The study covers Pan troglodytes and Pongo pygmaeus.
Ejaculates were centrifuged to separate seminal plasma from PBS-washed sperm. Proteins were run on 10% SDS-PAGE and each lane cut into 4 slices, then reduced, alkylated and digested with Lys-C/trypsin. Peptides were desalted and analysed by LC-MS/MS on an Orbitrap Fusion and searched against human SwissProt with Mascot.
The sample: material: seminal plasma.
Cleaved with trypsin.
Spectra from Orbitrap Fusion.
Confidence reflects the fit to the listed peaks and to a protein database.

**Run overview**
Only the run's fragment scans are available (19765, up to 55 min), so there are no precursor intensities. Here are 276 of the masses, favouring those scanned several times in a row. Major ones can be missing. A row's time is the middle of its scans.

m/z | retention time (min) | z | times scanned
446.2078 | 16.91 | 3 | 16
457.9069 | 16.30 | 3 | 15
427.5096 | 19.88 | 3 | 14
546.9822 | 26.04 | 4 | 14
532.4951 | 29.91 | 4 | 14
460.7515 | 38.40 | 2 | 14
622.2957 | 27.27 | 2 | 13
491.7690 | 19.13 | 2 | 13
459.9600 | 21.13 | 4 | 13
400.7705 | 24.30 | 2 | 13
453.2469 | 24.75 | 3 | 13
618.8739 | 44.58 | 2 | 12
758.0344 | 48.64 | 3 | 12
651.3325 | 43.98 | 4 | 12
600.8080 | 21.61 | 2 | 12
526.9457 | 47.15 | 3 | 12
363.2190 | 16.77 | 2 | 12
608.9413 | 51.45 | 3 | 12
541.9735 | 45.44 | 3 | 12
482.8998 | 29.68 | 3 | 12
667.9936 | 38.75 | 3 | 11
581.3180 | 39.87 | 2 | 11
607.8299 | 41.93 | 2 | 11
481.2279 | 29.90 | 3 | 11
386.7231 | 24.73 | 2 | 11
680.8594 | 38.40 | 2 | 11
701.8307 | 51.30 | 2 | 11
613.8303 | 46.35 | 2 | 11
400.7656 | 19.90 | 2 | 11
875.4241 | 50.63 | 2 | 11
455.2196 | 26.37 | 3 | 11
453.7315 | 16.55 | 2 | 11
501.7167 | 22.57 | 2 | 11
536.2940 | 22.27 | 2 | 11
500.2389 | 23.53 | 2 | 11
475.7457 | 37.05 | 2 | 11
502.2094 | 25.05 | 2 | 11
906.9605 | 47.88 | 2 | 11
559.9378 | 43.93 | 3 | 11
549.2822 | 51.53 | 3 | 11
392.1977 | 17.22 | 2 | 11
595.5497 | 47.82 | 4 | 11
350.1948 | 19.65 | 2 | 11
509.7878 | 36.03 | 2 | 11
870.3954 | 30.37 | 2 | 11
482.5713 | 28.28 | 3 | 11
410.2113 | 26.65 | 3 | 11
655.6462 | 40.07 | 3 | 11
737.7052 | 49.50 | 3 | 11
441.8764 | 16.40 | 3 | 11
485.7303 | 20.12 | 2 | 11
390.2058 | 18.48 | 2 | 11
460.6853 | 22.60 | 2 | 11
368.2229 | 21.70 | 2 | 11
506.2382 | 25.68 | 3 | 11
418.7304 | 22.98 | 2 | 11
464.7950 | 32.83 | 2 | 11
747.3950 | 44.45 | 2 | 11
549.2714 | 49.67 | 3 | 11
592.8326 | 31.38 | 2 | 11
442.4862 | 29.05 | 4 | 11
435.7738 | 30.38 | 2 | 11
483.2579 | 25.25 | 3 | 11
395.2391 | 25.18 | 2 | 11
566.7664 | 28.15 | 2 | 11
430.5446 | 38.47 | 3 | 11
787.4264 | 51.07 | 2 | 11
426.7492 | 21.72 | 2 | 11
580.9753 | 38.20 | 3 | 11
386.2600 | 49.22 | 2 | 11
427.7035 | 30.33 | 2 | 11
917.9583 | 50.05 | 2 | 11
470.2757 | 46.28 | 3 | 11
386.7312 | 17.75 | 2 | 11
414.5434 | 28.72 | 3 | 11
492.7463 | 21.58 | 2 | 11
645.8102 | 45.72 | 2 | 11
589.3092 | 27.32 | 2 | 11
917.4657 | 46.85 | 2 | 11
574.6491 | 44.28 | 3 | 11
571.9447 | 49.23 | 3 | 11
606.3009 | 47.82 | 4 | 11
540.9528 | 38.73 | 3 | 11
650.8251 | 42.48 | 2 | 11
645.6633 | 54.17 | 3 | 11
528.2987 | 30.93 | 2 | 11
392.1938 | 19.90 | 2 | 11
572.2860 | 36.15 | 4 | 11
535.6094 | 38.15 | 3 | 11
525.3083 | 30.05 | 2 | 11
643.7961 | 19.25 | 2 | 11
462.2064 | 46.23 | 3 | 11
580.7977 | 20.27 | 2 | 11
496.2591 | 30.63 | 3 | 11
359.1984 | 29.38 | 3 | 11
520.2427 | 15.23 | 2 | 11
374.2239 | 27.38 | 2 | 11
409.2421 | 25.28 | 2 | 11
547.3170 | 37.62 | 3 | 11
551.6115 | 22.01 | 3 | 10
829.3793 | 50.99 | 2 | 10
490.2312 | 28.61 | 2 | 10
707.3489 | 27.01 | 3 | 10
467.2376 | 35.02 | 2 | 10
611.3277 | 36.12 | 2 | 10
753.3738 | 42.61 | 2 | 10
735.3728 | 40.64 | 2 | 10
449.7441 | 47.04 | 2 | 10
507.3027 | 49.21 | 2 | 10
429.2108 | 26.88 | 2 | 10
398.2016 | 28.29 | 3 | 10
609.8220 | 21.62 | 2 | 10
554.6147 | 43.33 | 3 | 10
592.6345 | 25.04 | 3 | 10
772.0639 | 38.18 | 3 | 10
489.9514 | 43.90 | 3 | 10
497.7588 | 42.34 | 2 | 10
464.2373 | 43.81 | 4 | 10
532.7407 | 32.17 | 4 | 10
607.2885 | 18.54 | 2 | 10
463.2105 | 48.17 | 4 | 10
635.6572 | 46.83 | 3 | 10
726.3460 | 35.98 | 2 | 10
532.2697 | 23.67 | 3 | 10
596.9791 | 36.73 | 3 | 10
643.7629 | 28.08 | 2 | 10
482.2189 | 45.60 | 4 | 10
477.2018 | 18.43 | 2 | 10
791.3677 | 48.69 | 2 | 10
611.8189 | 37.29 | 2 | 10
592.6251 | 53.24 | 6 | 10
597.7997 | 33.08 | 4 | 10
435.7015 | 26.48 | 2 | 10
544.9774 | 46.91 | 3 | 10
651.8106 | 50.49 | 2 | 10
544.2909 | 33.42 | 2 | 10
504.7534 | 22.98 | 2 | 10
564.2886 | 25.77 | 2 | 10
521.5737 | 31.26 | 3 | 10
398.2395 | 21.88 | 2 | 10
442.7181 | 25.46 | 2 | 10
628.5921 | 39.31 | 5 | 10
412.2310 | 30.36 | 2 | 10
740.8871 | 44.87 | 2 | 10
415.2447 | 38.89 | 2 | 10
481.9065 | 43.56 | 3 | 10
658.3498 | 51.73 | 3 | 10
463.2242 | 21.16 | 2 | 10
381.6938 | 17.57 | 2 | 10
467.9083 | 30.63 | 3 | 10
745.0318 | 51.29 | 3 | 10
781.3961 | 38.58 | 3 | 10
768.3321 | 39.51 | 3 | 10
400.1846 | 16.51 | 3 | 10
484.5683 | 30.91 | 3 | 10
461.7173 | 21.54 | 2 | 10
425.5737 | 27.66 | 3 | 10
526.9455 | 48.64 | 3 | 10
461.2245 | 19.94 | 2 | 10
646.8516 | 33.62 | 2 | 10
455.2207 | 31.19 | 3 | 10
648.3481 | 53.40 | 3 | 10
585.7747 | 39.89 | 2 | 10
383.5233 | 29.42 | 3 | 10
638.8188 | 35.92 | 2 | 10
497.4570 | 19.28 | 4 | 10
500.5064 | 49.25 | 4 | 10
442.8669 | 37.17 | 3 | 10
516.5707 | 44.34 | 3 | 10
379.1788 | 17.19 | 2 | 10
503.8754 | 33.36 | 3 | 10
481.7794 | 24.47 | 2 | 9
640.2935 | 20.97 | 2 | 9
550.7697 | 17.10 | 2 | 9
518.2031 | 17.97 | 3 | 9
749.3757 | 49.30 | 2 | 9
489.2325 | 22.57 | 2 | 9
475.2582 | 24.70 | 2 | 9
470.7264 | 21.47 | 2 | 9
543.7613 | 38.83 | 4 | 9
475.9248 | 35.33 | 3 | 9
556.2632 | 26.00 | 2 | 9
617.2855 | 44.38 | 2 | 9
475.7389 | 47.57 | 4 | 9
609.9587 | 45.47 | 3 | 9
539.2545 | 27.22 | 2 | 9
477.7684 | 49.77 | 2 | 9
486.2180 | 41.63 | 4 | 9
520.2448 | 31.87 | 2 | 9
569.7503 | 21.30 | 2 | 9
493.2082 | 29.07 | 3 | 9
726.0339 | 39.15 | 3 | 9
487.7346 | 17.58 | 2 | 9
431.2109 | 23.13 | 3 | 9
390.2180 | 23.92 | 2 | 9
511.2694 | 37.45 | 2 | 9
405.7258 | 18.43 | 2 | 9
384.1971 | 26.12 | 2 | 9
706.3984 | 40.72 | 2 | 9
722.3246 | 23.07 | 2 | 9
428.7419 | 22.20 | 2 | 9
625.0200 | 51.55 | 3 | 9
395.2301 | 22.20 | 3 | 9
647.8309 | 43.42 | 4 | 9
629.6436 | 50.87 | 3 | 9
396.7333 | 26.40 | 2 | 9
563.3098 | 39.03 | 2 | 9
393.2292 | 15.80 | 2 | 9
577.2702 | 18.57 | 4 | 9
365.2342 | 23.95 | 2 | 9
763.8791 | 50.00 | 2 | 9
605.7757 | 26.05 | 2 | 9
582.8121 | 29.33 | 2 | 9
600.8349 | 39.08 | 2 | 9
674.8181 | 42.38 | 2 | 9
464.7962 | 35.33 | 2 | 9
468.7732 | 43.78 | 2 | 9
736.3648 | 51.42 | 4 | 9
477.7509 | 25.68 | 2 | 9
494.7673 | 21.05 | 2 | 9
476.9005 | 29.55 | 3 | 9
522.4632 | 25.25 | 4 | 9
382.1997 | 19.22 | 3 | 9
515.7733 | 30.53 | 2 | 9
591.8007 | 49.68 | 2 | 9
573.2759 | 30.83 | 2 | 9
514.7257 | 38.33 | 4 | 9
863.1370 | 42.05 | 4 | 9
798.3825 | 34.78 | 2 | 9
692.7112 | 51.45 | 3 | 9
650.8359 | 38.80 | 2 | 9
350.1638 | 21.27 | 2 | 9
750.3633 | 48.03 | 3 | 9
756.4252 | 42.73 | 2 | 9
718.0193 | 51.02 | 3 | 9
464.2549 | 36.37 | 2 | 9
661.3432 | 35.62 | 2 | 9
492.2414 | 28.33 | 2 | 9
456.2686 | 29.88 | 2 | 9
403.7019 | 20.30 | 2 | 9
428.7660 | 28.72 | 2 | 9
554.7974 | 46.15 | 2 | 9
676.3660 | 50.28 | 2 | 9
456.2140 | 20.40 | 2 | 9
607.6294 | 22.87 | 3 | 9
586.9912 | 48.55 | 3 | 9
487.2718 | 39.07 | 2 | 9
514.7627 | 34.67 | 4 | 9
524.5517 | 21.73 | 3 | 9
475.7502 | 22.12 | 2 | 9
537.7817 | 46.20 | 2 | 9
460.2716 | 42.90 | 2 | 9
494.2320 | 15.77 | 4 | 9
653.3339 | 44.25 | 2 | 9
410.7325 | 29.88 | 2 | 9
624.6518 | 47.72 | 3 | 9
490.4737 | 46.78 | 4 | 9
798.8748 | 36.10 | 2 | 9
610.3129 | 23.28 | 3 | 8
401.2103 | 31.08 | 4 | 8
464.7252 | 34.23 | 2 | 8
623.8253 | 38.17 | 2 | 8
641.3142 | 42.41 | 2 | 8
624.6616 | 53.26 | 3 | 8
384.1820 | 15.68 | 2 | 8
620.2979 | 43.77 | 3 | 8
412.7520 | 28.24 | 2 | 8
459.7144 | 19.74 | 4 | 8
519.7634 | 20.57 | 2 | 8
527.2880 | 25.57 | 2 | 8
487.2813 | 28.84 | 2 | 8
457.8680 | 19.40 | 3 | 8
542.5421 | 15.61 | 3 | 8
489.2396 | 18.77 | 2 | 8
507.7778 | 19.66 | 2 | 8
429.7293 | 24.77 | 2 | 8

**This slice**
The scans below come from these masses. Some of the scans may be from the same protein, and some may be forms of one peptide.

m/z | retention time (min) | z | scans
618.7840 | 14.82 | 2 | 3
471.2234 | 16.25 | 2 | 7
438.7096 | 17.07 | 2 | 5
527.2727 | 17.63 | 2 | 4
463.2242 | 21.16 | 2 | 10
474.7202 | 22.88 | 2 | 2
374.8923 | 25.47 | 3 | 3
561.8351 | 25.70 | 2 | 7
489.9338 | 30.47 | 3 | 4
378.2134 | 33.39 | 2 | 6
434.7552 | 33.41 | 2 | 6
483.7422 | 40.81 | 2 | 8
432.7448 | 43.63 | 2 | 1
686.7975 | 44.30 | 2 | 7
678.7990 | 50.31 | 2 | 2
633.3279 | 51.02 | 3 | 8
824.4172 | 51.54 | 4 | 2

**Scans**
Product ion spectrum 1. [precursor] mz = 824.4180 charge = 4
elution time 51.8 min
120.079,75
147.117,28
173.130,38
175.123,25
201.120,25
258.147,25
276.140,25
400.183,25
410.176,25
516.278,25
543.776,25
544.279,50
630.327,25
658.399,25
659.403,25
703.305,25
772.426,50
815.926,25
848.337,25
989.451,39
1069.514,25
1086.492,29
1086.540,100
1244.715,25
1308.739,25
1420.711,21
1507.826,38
Fragment matches: 120.079 imm F, 173.130 a2, 201.120 b2, 258.147 b3, 543.776 y10++, 658.399 y6, 772.426 y7, 1069.514 y10-NH3, 1086.540 y10, 1507.826 b14
Plausible peptides:
1. SIGIQKPVGHVDIYPNGGTFQPGC[Carbamidomethyl]NIGEAIR - 60%
Source protein: Lipoprotein lipase (LPL, A0A6D2WUG4, Pan troglodytes), if the peptide is right

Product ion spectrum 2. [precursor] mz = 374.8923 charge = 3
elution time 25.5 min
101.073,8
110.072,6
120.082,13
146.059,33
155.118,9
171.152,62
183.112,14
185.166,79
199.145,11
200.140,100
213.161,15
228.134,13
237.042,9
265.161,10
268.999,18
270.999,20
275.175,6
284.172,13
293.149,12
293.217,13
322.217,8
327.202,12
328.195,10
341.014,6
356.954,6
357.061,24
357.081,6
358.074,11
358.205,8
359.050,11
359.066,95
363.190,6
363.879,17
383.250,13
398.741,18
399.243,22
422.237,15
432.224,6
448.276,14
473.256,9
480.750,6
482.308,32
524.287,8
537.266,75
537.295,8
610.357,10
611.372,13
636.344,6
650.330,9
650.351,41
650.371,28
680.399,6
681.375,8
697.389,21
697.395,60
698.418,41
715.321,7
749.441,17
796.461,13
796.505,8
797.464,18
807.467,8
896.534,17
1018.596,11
Fragment matches: 110.072 imm H, 200.140 a2, 228.134 b2, 284.172 y2, 327.202 b3, 398.741 y7++, 448.276 y8++, 482.308 y4, 610.357 y5, 697.395 y6, 796.461 y7
Plausible peptides:
1. NLVVSQVVHK - 99%
Source protein: Serpin family A member 3 (SERPINA3, H2Q8V6, Pan troglodytes)

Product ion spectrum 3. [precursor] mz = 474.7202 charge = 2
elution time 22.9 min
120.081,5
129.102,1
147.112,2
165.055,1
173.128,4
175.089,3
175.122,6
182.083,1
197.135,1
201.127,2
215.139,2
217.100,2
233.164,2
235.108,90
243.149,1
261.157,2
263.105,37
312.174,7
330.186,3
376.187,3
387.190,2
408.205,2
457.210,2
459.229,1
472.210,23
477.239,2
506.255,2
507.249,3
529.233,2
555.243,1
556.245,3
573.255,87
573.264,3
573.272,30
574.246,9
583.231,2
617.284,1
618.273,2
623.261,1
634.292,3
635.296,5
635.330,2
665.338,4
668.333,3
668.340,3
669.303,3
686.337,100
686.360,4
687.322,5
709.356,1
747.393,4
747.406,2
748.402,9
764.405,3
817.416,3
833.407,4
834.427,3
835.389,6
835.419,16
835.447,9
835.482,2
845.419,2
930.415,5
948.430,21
Fragment matches: 120.081 imm F, 175.122 y1, 215.139 internal LT, 235.108 a2, 263.105 b2, 312.174 y2, 376.187 b3, 408.205 y6-H2O++, 459.229 b4-H2O, 472.210 y3, 477.239 b4, 555.243 y4-H2O, 573.255 y4, 668.333 y5-H2O, 669.303 y5-NH3, 686.337 y5, 833.407 y6, 948.430 precursor
Plausible peptides:
1. DFLTC[Carbamidomethyl]HR - 99%
Source protein: UPAR/Ly6 domain-containing protein (LOC742388, H2R618, Pan troglodytes)

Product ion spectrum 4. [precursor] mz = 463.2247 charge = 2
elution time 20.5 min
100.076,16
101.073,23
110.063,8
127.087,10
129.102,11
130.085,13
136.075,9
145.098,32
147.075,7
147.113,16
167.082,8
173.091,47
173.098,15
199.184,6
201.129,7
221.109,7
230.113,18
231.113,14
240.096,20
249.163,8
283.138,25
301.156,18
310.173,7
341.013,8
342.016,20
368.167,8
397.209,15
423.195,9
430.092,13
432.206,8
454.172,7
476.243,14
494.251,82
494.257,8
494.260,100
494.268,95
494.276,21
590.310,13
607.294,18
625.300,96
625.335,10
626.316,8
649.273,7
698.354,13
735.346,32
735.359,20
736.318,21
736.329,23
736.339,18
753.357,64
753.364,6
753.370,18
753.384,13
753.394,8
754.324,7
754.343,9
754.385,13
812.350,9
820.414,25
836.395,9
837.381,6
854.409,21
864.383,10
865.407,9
Fragment matches: 129.102 y1-H2O, 130.085 y1-NH3, 136.075 imm Y, 145.098 a2, 147.113 y1, 173.091 b2, 230.113 internal TQ, 283.138 b3-H2O, 301.156 b3, 310.173 y2, 397.209 y3, 476.243 y4-H2O, 494.260 y4, 607.294 y5-H2O, 625.300 y5, 735.346 y6-H2O, 736.329 y6-NH3, 753.357 y6, 836.395 y7-H2O, 837.381 y7-NH3, 854.409 y7
Plausible peptides:
1. ATQMPSYK - 99%
Source protein: acid phosphatase (ACPP, Q3I1Z6, Pongo pygmaeus)

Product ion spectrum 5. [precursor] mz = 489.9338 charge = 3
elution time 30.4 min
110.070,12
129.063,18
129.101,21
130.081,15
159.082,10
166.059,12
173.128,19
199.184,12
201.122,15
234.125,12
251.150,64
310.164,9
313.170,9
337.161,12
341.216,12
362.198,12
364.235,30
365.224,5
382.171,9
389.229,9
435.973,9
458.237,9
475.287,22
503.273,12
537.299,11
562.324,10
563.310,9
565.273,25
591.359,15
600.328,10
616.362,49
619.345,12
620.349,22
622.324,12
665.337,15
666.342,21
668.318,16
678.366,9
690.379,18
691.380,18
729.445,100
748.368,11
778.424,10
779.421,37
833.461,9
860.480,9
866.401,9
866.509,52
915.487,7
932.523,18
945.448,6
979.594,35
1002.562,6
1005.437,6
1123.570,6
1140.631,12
Fragment matches: 110.070 imm H, 129.101 y1-H2O, 173.128 a2, 201.122 b2, 362.198 y3, 475.287 y4, 562.324 y5, 619.345 y6, 665.337 b8, 690.379 y7, 778.424 b9, 860.480 y9, 1002.562 y11
Plausible peptides:
1. SLGAHAAGIAGSLTNK - 99%
Source protein: Lipoprotein lipase (LPL, A0A6D2WUG4, Pan troglodytes)

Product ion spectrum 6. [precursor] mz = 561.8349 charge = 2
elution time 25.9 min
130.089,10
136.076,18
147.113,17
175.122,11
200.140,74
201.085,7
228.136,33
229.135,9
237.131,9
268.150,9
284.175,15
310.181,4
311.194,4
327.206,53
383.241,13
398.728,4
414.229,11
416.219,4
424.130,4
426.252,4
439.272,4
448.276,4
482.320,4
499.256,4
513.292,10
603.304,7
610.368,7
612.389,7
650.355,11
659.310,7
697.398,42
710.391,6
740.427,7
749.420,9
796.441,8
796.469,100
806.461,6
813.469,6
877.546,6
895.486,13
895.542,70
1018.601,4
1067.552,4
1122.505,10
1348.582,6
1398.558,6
Same neutral mass as scan 2, in a different charge state and at about the same time. Recurring here: scan 2's b2, b3, y2, y5, y6, y7 and y8++.
Fragment matches: 147.113 y1, 200.140 a2, 228.136 b2, 284.175 y2, 310.181 b3-NH3, 327.206 b3, 383.241 y3, 439.272 y8-H2O++, 448.276 y8++, 610.368 y5, 697.398 y6, 740.427 b7, 796.469 y7, 895.542 y8
Plausible peptides:
1. NLVVSQVVHK - 99%
Source protein: Serpin family A member 3 (SERPINA3, H2Q8V6, Pan troglodytes)

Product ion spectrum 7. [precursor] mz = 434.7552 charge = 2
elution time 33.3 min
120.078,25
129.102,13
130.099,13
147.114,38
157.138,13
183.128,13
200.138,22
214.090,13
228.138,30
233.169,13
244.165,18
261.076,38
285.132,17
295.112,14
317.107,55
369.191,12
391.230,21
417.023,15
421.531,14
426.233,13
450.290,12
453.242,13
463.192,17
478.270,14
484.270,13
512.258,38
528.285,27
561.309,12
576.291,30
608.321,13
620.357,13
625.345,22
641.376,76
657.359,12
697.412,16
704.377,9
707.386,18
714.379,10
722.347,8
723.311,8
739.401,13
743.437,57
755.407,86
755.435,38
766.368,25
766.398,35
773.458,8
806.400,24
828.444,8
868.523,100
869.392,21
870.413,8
Fragment matches: 120.078 imm F, 129.102 y1-H2O, 147.114 y1, 200.138 a3, 228.138 b3, 244.165 y2, 391.230 y3, 478.270 b5, 528.285 y4, 625.345 b6, 641.376 y5, 704.377 b7-H2O, 755.407 y7
Plausible peptides:
1. LGGLHFPK - 99%
Source protein: THOC5 isoform 1 (THOC5, A0A6D2WJA4, Pan troglodytes)

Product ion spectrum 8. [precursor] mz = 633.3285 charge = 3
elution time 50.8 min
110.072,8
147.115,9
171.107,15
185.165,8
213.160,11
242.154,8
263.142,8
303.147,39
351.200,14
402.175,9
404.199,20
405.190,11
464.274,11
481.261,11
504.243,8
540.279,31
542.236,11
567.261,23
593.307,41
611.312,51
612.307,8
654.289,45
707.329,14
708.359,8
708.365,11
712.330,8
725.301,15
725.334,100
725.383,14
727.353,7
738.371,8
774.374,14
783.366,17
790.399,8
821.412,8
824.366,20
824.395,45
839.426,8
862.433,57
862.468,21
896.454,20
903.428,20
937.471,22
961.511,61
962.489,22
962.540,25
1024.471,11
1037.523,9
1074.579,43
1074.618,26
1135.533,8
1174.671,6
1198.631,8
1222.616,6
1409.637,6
Fragment matches: 110.072 imm H, 185.165 internal VL-CO, 213.160 internal VL, 303.147 y2, 402.175 internal YTH, 404.199 y3, 481.261 b10++, 540.279 b5, 567.261 y4, 593.307 b6-H2O, 611.312 b6, 654.289 y5, 708.365 b7, 725.334 y6, 824.395 y7, 839.426 y16-H2O++, 862.433 b9, 937.471 y8, 961.511 b10, 1074.579 b11
Plausible peptides:
1. TTIHSAPPGVLVASYTHF - 99%
Source protein: UPAR/Ly6 domain-containing protein (LOC742388, H2R618, Pan troglodytes)

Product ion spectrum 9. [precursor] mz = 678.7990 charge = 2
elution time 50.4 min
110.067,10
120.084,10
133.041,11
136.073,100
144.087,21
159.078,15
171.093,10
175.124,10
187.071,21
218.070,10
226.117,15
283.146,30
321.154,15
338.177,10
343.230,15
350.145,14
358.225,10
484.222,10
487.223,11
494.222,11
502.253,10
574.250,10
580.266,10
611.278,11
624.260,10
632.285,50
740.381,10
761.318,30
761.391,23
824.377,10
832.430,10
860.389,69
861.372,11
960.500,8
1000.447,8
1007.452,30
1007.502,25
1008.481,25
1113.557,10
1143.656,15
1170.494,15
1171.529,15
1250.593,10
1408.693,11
Fragment matches: 136.073 imm Y, 159.078 a2, 187.071 b2, 321.154 y2-NH3, 338.177 y2, 484.222 y3-NH3, 632.285 y4, 761.318 y5, 860.389 y6, 1007.452 y7, 1170.494 y8
Plausible peptides:
1. GEYFVEMYYR - 99%
Source protein: acid phosphatase (ACPP, Q3I1Z6, Pongo pygmaeus)

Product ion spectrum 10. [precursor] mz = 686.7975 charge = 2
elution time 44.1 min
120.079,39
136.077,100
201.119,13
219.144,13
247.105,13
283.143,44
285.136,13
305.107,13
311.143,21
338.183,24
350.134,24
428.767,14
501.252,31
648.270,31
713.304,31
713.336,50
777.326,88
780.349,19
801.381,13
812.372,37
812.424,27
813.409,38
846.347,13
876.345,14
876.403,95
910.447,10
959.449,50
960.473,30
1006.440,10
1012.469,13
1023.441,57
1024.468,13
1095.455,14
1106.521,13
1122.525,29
Relative to scan 9, this peptide measures about 16.00 Da heavier. Recurring here: that scan's y2. Moved by the same mass: scan 9's y4 to 648.270, y5 to 777.326, y6 to 876.403, y7 to 1023.441.
Fragment matches: 120.079 imm F, 136.077 imm Y, 338.183 y2, 350.134 b3, 501.252 y3, 648.270 y4, 777.326 y5, 876.403 y6, 1006.440 y7-NH3, 1023.441 y7, 1122.525 y8-CH4SO
Plausible peptides:
1. GEYFVEM[Oxidation]YYR - 99%
Source protein: acid phosphatase (ACPP, Q3I1Z6, Pongo pygmaeus)

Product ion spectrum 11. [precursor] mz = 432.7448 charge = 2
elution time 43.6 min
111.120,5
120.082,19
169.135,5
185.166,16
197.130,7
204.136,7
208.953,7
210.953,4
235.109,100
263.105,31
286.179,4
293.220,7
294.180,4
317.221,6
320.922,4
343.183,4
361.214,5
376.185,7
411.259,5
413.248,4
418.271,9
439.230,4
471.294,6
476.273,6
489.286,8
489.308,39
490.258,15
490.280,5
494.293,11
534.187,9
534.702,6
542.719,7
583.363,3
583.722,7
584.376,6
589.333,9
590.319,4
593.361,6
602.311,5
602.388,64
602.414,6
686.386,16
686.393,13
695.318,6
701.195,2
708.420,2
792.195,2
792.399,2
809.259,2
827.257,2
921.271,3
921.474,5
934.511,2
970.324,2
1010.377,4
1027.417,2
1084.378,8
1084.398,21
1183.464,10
Fragment matches: 120.082 imm F, 204.136 y2, 235.109 a2, 263.105 b2, 286.179 internal IAT, 317.221 y3, 376.185 b3, 418.271 y4, 471.294 y5-H2O, 489.308 y5, 584.376 y6-H2O, 602.388 y6
Plausible peptides:
1. DFIATLGK - 98%
Source protein: acid phosphatase (ACPP, Q3I1Z6, Pongo pygmaeus)

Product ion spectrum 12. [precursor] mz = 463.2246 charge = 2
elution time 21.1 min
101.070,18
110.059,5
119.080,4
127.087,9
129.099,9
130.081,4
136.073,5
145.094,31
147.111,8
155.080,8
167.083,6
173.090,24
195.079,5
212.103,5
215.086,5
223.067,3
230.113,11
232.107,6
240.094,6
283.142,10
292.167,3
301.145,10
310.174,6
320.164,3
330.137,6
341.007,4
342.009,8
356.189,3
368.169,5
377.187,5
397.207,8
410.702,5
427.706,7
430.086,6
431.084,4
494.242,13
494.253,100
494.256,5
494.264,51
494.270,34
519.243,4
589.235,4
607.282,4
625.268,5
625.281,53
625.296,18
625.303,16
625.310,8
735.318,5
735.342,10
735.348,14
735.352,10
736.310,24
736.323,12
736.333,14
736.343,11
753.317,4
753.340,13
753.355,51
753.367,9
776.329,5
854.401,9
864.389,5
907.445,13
Same precursor as scan 4. Recurring here: scan 4's b2, y1, y2, y3, y4, y5, y6 and y7.
Fragment matches: 101.070 imm Q, 145.094 a2, 147.111 y1, 155.080 b2-H2O, 173.090 b2, 283.142 b3-H2O, 292.167 y2-H2O, 310.174 y2, 377.187 y6++, 397.207 y3, 427.706 y7++, 494.264 y4, 607.282 y5-H2O, 625.303 y5, 735.348 y6-H2O, 736.333 y6-NH3, 753.355 y6, 854.401 y7
Plausible peptides:
1. ATQMPSYK - 99%
Source protein: acid phosphatase (ACPP, Q3I1Z6, Pongo pygmaeus)

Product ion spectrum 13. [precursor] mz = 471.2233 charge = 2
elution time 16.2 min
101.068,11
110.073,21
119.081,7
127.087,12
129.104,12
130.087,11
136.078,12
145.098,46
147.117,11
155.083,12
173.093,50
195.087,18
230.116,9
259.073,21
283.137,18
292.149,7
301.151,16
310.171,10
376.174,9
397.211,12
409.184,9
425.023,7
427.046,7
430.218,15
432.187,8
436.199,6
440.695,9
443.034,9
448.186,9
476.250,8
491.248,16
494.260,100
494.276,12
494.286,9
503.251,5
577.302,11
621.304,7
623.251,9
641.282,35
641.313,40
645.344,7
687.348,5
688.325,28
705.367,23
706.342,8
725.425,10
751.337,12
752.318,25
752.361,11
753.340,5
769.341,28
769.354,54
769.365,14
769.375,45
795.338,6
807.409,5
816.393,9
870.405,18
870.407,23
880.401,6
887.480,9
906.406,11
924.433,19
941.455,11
Relative to scan 4, this peptide measures about 16.00 Da heavier. Shared peaks include that scan's b2, b3, y2, y3 and y4. Shifted by that mass: scan 4's y6 to 769.354, y7 to 870.405.
Fragment matches: 129.104 y1-H2O, 130.087 y1-NH3, 136.078 imm Y, 145.098 a2, 155.083 b2-H2O, 173.093 b2, 230.116 internal TQ, 283.137 b3-H2O, 301.151 b3, 310.171 y2, 376.174 y6-H2O++, 397.211 y3, 448.186 b4, 476.250 y4-H2O, 494.260 y4, 577.302 y5-CH4SO, 751.337 y6-H2O, 752.318 y6-NH3, 769.354 y6, 795.338 b7, 870.405 y7
Plausible peptides:
1. ATQM[Oxidation]PSYK - 99%
Source protein: acid phosphatase (ACPP, Q3I1Z6, Pongo pygmaeus)

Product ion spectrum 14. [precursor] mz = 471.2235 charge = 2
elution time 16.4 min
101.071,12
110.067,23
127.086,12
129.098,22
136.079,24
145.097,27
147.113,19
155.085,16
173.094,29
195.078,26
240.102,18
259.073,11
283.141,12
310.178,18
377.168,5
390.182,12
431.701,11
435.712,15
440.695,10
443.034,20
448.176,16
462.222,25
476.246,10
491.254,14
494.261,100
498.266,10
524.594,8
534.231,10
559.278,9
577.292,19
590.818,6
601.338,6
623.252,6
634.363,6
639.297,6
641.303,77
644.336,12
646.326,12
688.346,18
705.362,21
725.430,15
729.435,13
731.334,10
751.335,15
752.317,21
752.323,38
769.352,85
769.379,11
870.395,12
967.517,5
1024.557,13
Same precursor as scan 13 and at about the same time. The peaks in common include scan 13's b2, y2, y4, y6 and y7.
Fragment matches: 101.071 imm Q, 145.097 a2, 147.113 y1, 173.094 b2, 283.141 b3-H2O, 310.178 y2, 435.712 y7++, 462.222 precursor-H2O++, 476.246 y4-H2O, 494.261 y4, 641.303 y5, 705.362 y6-CH4SO, 731.334 b7-CH4SO, 751.335 y6-H2O, 752.323 y6-NH3, 769.352 y6, 870.395 y7
Plausible peptides:
1. ATQM[Oxidation]PSYK - 99%
Source protein: acid phosphatase (ACPP, Q3I1Z6, Pongo pygmaeus)

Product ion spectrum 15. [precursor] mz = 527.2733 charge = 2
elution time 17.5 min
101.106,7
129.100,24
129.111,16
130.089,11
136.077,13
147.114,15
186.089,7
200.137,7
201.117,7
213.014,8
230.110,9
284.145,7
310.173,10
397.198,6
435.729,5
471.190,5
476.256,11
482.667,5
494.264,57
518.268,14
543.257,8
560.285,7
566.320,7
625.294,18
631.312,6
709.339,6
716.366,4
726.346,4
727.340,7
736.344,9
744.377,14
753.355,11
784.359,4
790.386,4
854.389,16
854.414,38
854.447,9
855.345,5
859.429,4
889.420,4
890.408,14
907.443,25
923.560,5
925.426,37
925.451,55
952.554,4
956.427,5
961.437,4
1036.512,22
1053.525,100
Relative to scan 4, this peptide measures about 128.10 Da heavier. Shared peaks include that scan's y1, y2, y4, y5, y6 and y7.
Fragment matches: 101.106 a1, 130.089 y1-NH3, 136.077 imm Y, 147.114 y1, 200.137 b2, 310.173 y2, 476.256 y4-H2O, 494.264 y4, 518.268 precursor-H2O++, 543.257 b5-NH3, 560.285 b5, 625.294 y5, 727.340 b7-NH3, 736.344 y6-NH3, 744.377 b7, 753.355 y6, 854.414 y7, 889.420 b8-H2O, 890.408 b8-NH3, 907.443 b8, 925.451 y8
Plausible peptides:
1. KATQMPSYK - 99%
Source protein: acid phosphatase (ACPP, Q3I1Z6, Pongo pygmaeus)

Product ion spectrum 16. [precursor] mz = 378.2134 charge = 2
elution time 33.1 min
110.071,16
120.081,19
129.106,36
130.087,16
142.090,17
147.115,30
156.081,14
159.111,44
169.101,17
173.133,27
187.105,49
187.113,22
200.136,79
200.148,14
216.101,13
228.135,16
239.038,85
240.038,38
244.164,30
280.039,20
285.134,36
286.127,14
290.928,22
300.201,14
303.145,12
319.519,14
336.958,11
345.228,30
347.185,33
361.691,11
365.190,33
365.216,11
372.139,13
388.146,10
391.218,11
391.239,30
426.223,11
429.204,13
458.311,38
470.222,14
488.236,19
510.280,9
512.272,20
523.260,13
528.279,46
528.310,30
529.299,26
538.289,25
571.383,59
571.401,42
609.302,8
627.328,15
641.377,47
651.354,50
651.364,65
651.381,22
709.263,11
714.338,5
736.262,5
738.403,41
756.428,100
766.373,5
Relative to scan 7, this peptide measures about 113.08 Da lighter. Recurring here: scan 7's y1, y2, y3 and y5. Moved by the same mass: scan 7's b5 to 365.190 (b4 here).
Fragment matches: 110.071 imm H, 120.081 imm F, 130.087 y1-NH3, 147.115 y1, 200.136 a3, 228.135 b3, 244.164 y2, 347.185 b4-H2O, 365.190 b4, 391.239 y3, 510.280 y4-H2O, 609.302 b6, 641.377 y5
Plausible peptides:
1. GGLHFPK - 90%
Source protein: THOC5 isoform 1 (THOC5, A0A6D2WJA4, Pan troglodytes)

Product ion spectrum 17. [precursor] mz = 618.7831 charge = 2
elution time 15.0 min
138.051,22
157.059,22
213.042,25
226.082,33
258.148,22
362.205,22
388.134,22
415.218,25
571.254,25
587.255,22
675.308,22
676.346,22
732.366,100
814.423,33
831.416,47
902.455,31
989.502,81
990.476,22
Fragment matches: 258.148 y2-NH3, 362.205 y3, 388.134 b4-H2O, 732.366 y7, 902.455 y9, 989.502 y10
Plausible peptides:
1. SC[Carbamidomethyl]SAVGAQNSQK - 90%
Source protein: UPAR/Ly6 domain-containing protein (LOC742388, H2R618, Pan troglodytes)

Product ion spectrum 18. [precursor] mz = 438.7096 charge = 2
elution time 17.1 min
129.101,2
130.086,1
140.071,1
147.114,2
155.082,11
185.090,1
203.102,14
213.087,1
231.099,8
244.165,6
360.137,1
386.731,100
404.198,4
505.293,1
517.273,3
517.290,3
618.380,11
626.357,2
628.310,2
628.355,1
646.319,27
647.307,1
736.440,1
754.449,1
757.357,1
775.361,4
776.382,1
Fragment matches: 129.101 y1-H2O, 130.086 y1-NH3, 147.114 y1, 203.102 a2, 213.087 b2-H2O, 231.099 b2, 244.165 y2, 360.137 b3, 404.198 y3, 517.273 y4, 628.310 y5-H2O, 646.319 y5, 757.357 y6-H2O, 775.361 y6
Plausible peptides:
1. TEEIC[Carbamidomethyl]PK - 95%
2. TEELC[Carbamidomethyl]PK - 5%
Source protein: UPAR/Ly6 domain-containing protein (LOC742388, H2R618, Pan troglodytes)

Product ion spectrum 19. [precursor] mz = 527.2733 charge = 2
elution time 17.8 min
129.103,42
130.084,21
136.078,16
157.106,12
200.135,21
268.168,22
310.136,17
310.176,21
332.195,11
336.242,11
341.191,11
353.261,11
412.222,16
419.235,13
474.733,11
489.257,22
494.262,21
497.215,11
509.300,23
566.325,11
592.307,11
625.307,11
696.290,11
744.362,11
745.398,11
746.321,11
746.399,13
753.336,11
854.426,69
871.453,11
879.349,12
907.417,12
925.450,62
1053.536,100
The same precursor as scan 15 and at about the same time. Shared peaks include that scan's b2, b7, y2, y4, y5 and y8.
Fragment matches: 129.103 y1-H2O, 130.084 y1-NH3, 136.078 imm Y, 200.135 b2, 310.176 y2, 412.222 b4-NH3, 494.262 y4, 625.307 y5, 744.362 b7, 907.417 b8, 925.450 y8, 1053.536 precursor
Plausible peptides:
1. KATQMPSYK - 99%
Source protein: acid phosphatase (ACPP, Q3I1Z6, Pongo pygmaeus)

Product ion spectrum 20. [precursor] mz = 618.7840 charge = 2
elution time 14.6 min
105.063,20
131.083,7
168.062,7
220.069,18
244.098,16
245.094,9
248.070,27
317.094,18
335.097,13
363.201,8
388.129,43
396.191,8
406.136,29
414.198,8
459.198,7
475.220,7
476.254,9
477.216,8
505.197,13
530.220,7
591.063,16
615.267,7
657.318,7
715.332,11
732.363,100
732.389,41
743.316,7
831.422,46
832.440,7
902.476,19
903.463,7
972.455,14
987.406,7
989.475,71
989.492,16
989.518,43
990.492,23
The same precursor as scan 17 and at about the same time. Recurring here: that scan's y7, y9 and y10.
Fragment matches: 248.070 b2, 317.094 b3-H2O, 335.097 b3, 388.129 b4-H2O, 406.136 b4, 476.254 y4, 615.267 b7-H2O, 715.332 y7-NH3, 732.363 y7, 743.316 b8-H2O, 831.422 y8, 902.476 y9, 972.455 y10-NH3, 989.492 y10
Plausible peptides:
1. SC[Carbamidomethyl]SAVGAQNSQK - 90%
Source protein: UPAR/Ly6 domain-containing protein (LOC742388, H2R618, Pan troglodytes)

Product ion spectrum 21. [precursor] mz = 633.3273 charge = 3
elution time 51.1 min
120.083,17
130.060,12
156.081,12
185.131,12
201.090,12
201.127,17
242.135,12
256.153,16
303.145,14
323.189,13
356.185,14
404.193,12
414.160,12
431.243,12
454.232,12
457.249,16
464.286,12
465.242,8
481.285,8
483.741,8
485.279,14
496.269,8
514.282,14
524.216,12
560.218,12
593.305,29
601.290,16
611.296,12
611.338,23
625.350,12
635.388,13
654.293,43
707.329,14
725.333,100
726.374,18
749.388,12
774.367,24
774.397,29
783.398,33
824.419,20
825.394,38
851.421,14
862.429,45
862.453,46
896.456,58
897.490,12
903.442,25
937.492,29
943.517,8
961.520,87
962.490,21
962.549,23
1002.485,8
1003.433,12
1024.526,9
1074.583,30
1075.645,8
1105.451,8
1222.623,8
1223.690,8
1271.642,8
The same precursor as scan 8 and at about the same time. The peaks in common include scan 8's b9, b10, b11, y2, y3, y5, y6 and y8.
Fragment matches: 120.083 imm F, 303.145 y2, 404.193 y3, 593.305 b6-H2O, 654.293 y5, 707.329 y6-H2O, 725.333 y6, 862.453 b9, 937.492 y8, 943.517 b10-H2O, 961.520 b10, 1074.583 b11
Plausible peptides:
1. TTIHSAPPGVLVASYTHF - 90%
Source protein: UPAR/Ly6 domain-containing protein (LOC742388, H2R618, Pan troglodytes)

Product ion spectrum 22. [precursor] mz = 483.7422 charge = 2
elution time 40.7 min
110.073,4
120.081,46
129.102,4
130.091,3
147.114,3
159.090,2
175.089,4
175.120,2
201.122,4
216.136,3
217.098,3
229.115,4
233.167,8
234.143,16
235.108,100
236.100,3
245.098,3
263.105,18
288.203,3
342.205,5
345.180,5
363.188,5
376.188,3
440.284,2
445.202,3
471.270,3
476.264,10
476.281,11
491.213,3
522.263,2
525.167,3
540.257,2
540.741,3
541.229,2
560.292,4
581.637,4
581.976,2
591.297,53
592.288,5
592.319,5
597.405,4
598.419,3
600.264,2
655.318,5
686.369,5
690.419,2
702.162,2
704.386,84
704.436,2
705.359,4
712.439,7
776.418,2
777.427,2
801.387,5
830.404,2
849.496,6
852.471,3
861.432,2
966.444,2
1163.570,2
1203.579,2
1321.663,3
Fragment matches: 120.081 imm F, 129.102 y1-H2O, 147.114 y1, 216.136 y2-H2O, 234.143 y2, 235.108 a2, 263.105 b2, 342.205 internal IDI, 345.180 y3-H2O, 363.188 y3, 376.188 b3, 476.264 y4, 491.213 b4, 591.297 y5, 686.369 y6-H2O, 704.386 y6
Plausible peptides:
1. DFIDIESK - 99%
Source protein: Lipoprotein lipase (LPL, A0A6D2WUG4, Pan troglodytes)

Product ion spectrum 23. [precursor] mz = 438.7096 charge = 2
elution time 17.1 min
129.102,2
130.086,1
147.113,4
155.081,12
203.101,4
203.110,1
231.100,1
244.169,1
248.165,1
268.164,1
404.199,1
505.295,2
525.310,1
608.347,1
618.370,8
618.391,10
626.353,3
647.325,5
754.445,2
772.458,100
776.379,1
Fragment matches: 129.102 y1-H2O, 130.086 y1-NH3, 147.113 y1, 203.101 a2, 231.100 b2, 244.169 y2, 404.199 y3
Plausible peptides:
1. TEEIC[Carbamidomethyl]PK - 45%
Source protein: UPAR/Ly6 domain-containing protein (LOC742388, H2R618, Pan troglodytes), if the peptide is right

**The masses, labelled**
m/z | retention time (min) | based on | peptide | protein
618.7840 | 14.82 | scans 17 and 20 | SC[Carbamidomethyl]SAVGAQNSQK | UPAR/Ly6 domain-containing protein (H2R618)
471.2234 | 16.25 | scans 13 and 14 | ATQM[Oxidation]PSYK | ACPP
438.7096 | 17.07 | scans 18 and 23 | TEEIC[Carbamidomethyl]PK | UPAR/Ly6 domain-containing protein (H2R618)
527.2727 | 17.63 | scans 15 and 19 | KATQMPSYK | ACPP
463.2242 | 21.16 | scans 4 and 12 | ATQMPSYK | ACPP
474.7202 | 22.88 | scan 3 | DFLTC[Carbamidomethyl]HR | UPAR/Ly6 domain-containing protein (H2R618)
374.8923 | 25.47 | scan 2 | NLVVSQVVHK | SERPINA3
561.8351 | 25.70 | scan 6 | NLVVSQVVHK | SERPINA3
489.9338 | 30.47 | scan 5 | SLGAHAAGIAGSLTNK | LPL
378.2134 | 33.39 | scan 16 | GGLHFPK | THOC5
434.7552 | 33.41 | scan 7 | LGGLHFPK | THOC5
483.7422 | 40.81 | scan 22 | DFIDIESK | LPL
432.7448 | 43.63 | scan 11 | DFIATLGK | ACPP
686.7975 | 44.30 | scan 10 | GEYFVEM[Oxidation]YYR | ACPP
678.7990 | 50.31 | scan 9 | GEYFVEMYYR | ACPP
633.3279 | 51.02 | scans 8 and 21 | TTIHSAPPGVLVASYTHF | UPAR/Ly6 domain-containing protein (H2R618)
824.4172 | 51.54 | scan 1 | SIGIQKPVGHVDIYPNGGTFQPGC[Carbamidomethyl]NIGEAIR (uncertain) | LPL, if the peptide is right

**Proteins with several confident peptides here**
- Scans 3, 8, 17, 18, 20 and 21: 4 peptides of UPAR/Ly6 domain-containing protein (LOC742388, H2R618, Pan troglodytes). These scans cover residues 20-26, 80-86 and 137-166 of its 309 residues. Scan 23 may belong here too.
- Scans 4, 9, 10, 11, 12, 13, 14, 15 and 19: 4 peptides of acid phosphatase (ACPP, Q3I1Z6, Pongo pygmaeus). These scans cover residues 154-161, 241-249 and 291-300 of its 354 residues.
- Scans 5 and 22: 2 peptides of Lipoprotein lipase (LPL, A0A6D2WUG4, Pan troglodytes). These scans cover residues 33-40 and 159-174 of its 475 residues. Scan 1 may belong here too.
- Scans 7 and 16: 2 peptides of THOC5 isoform 1 (THOC5, A0A6D2WJA4, Pan troglodytes). These scans cover residues 447-454 of its 683 residues.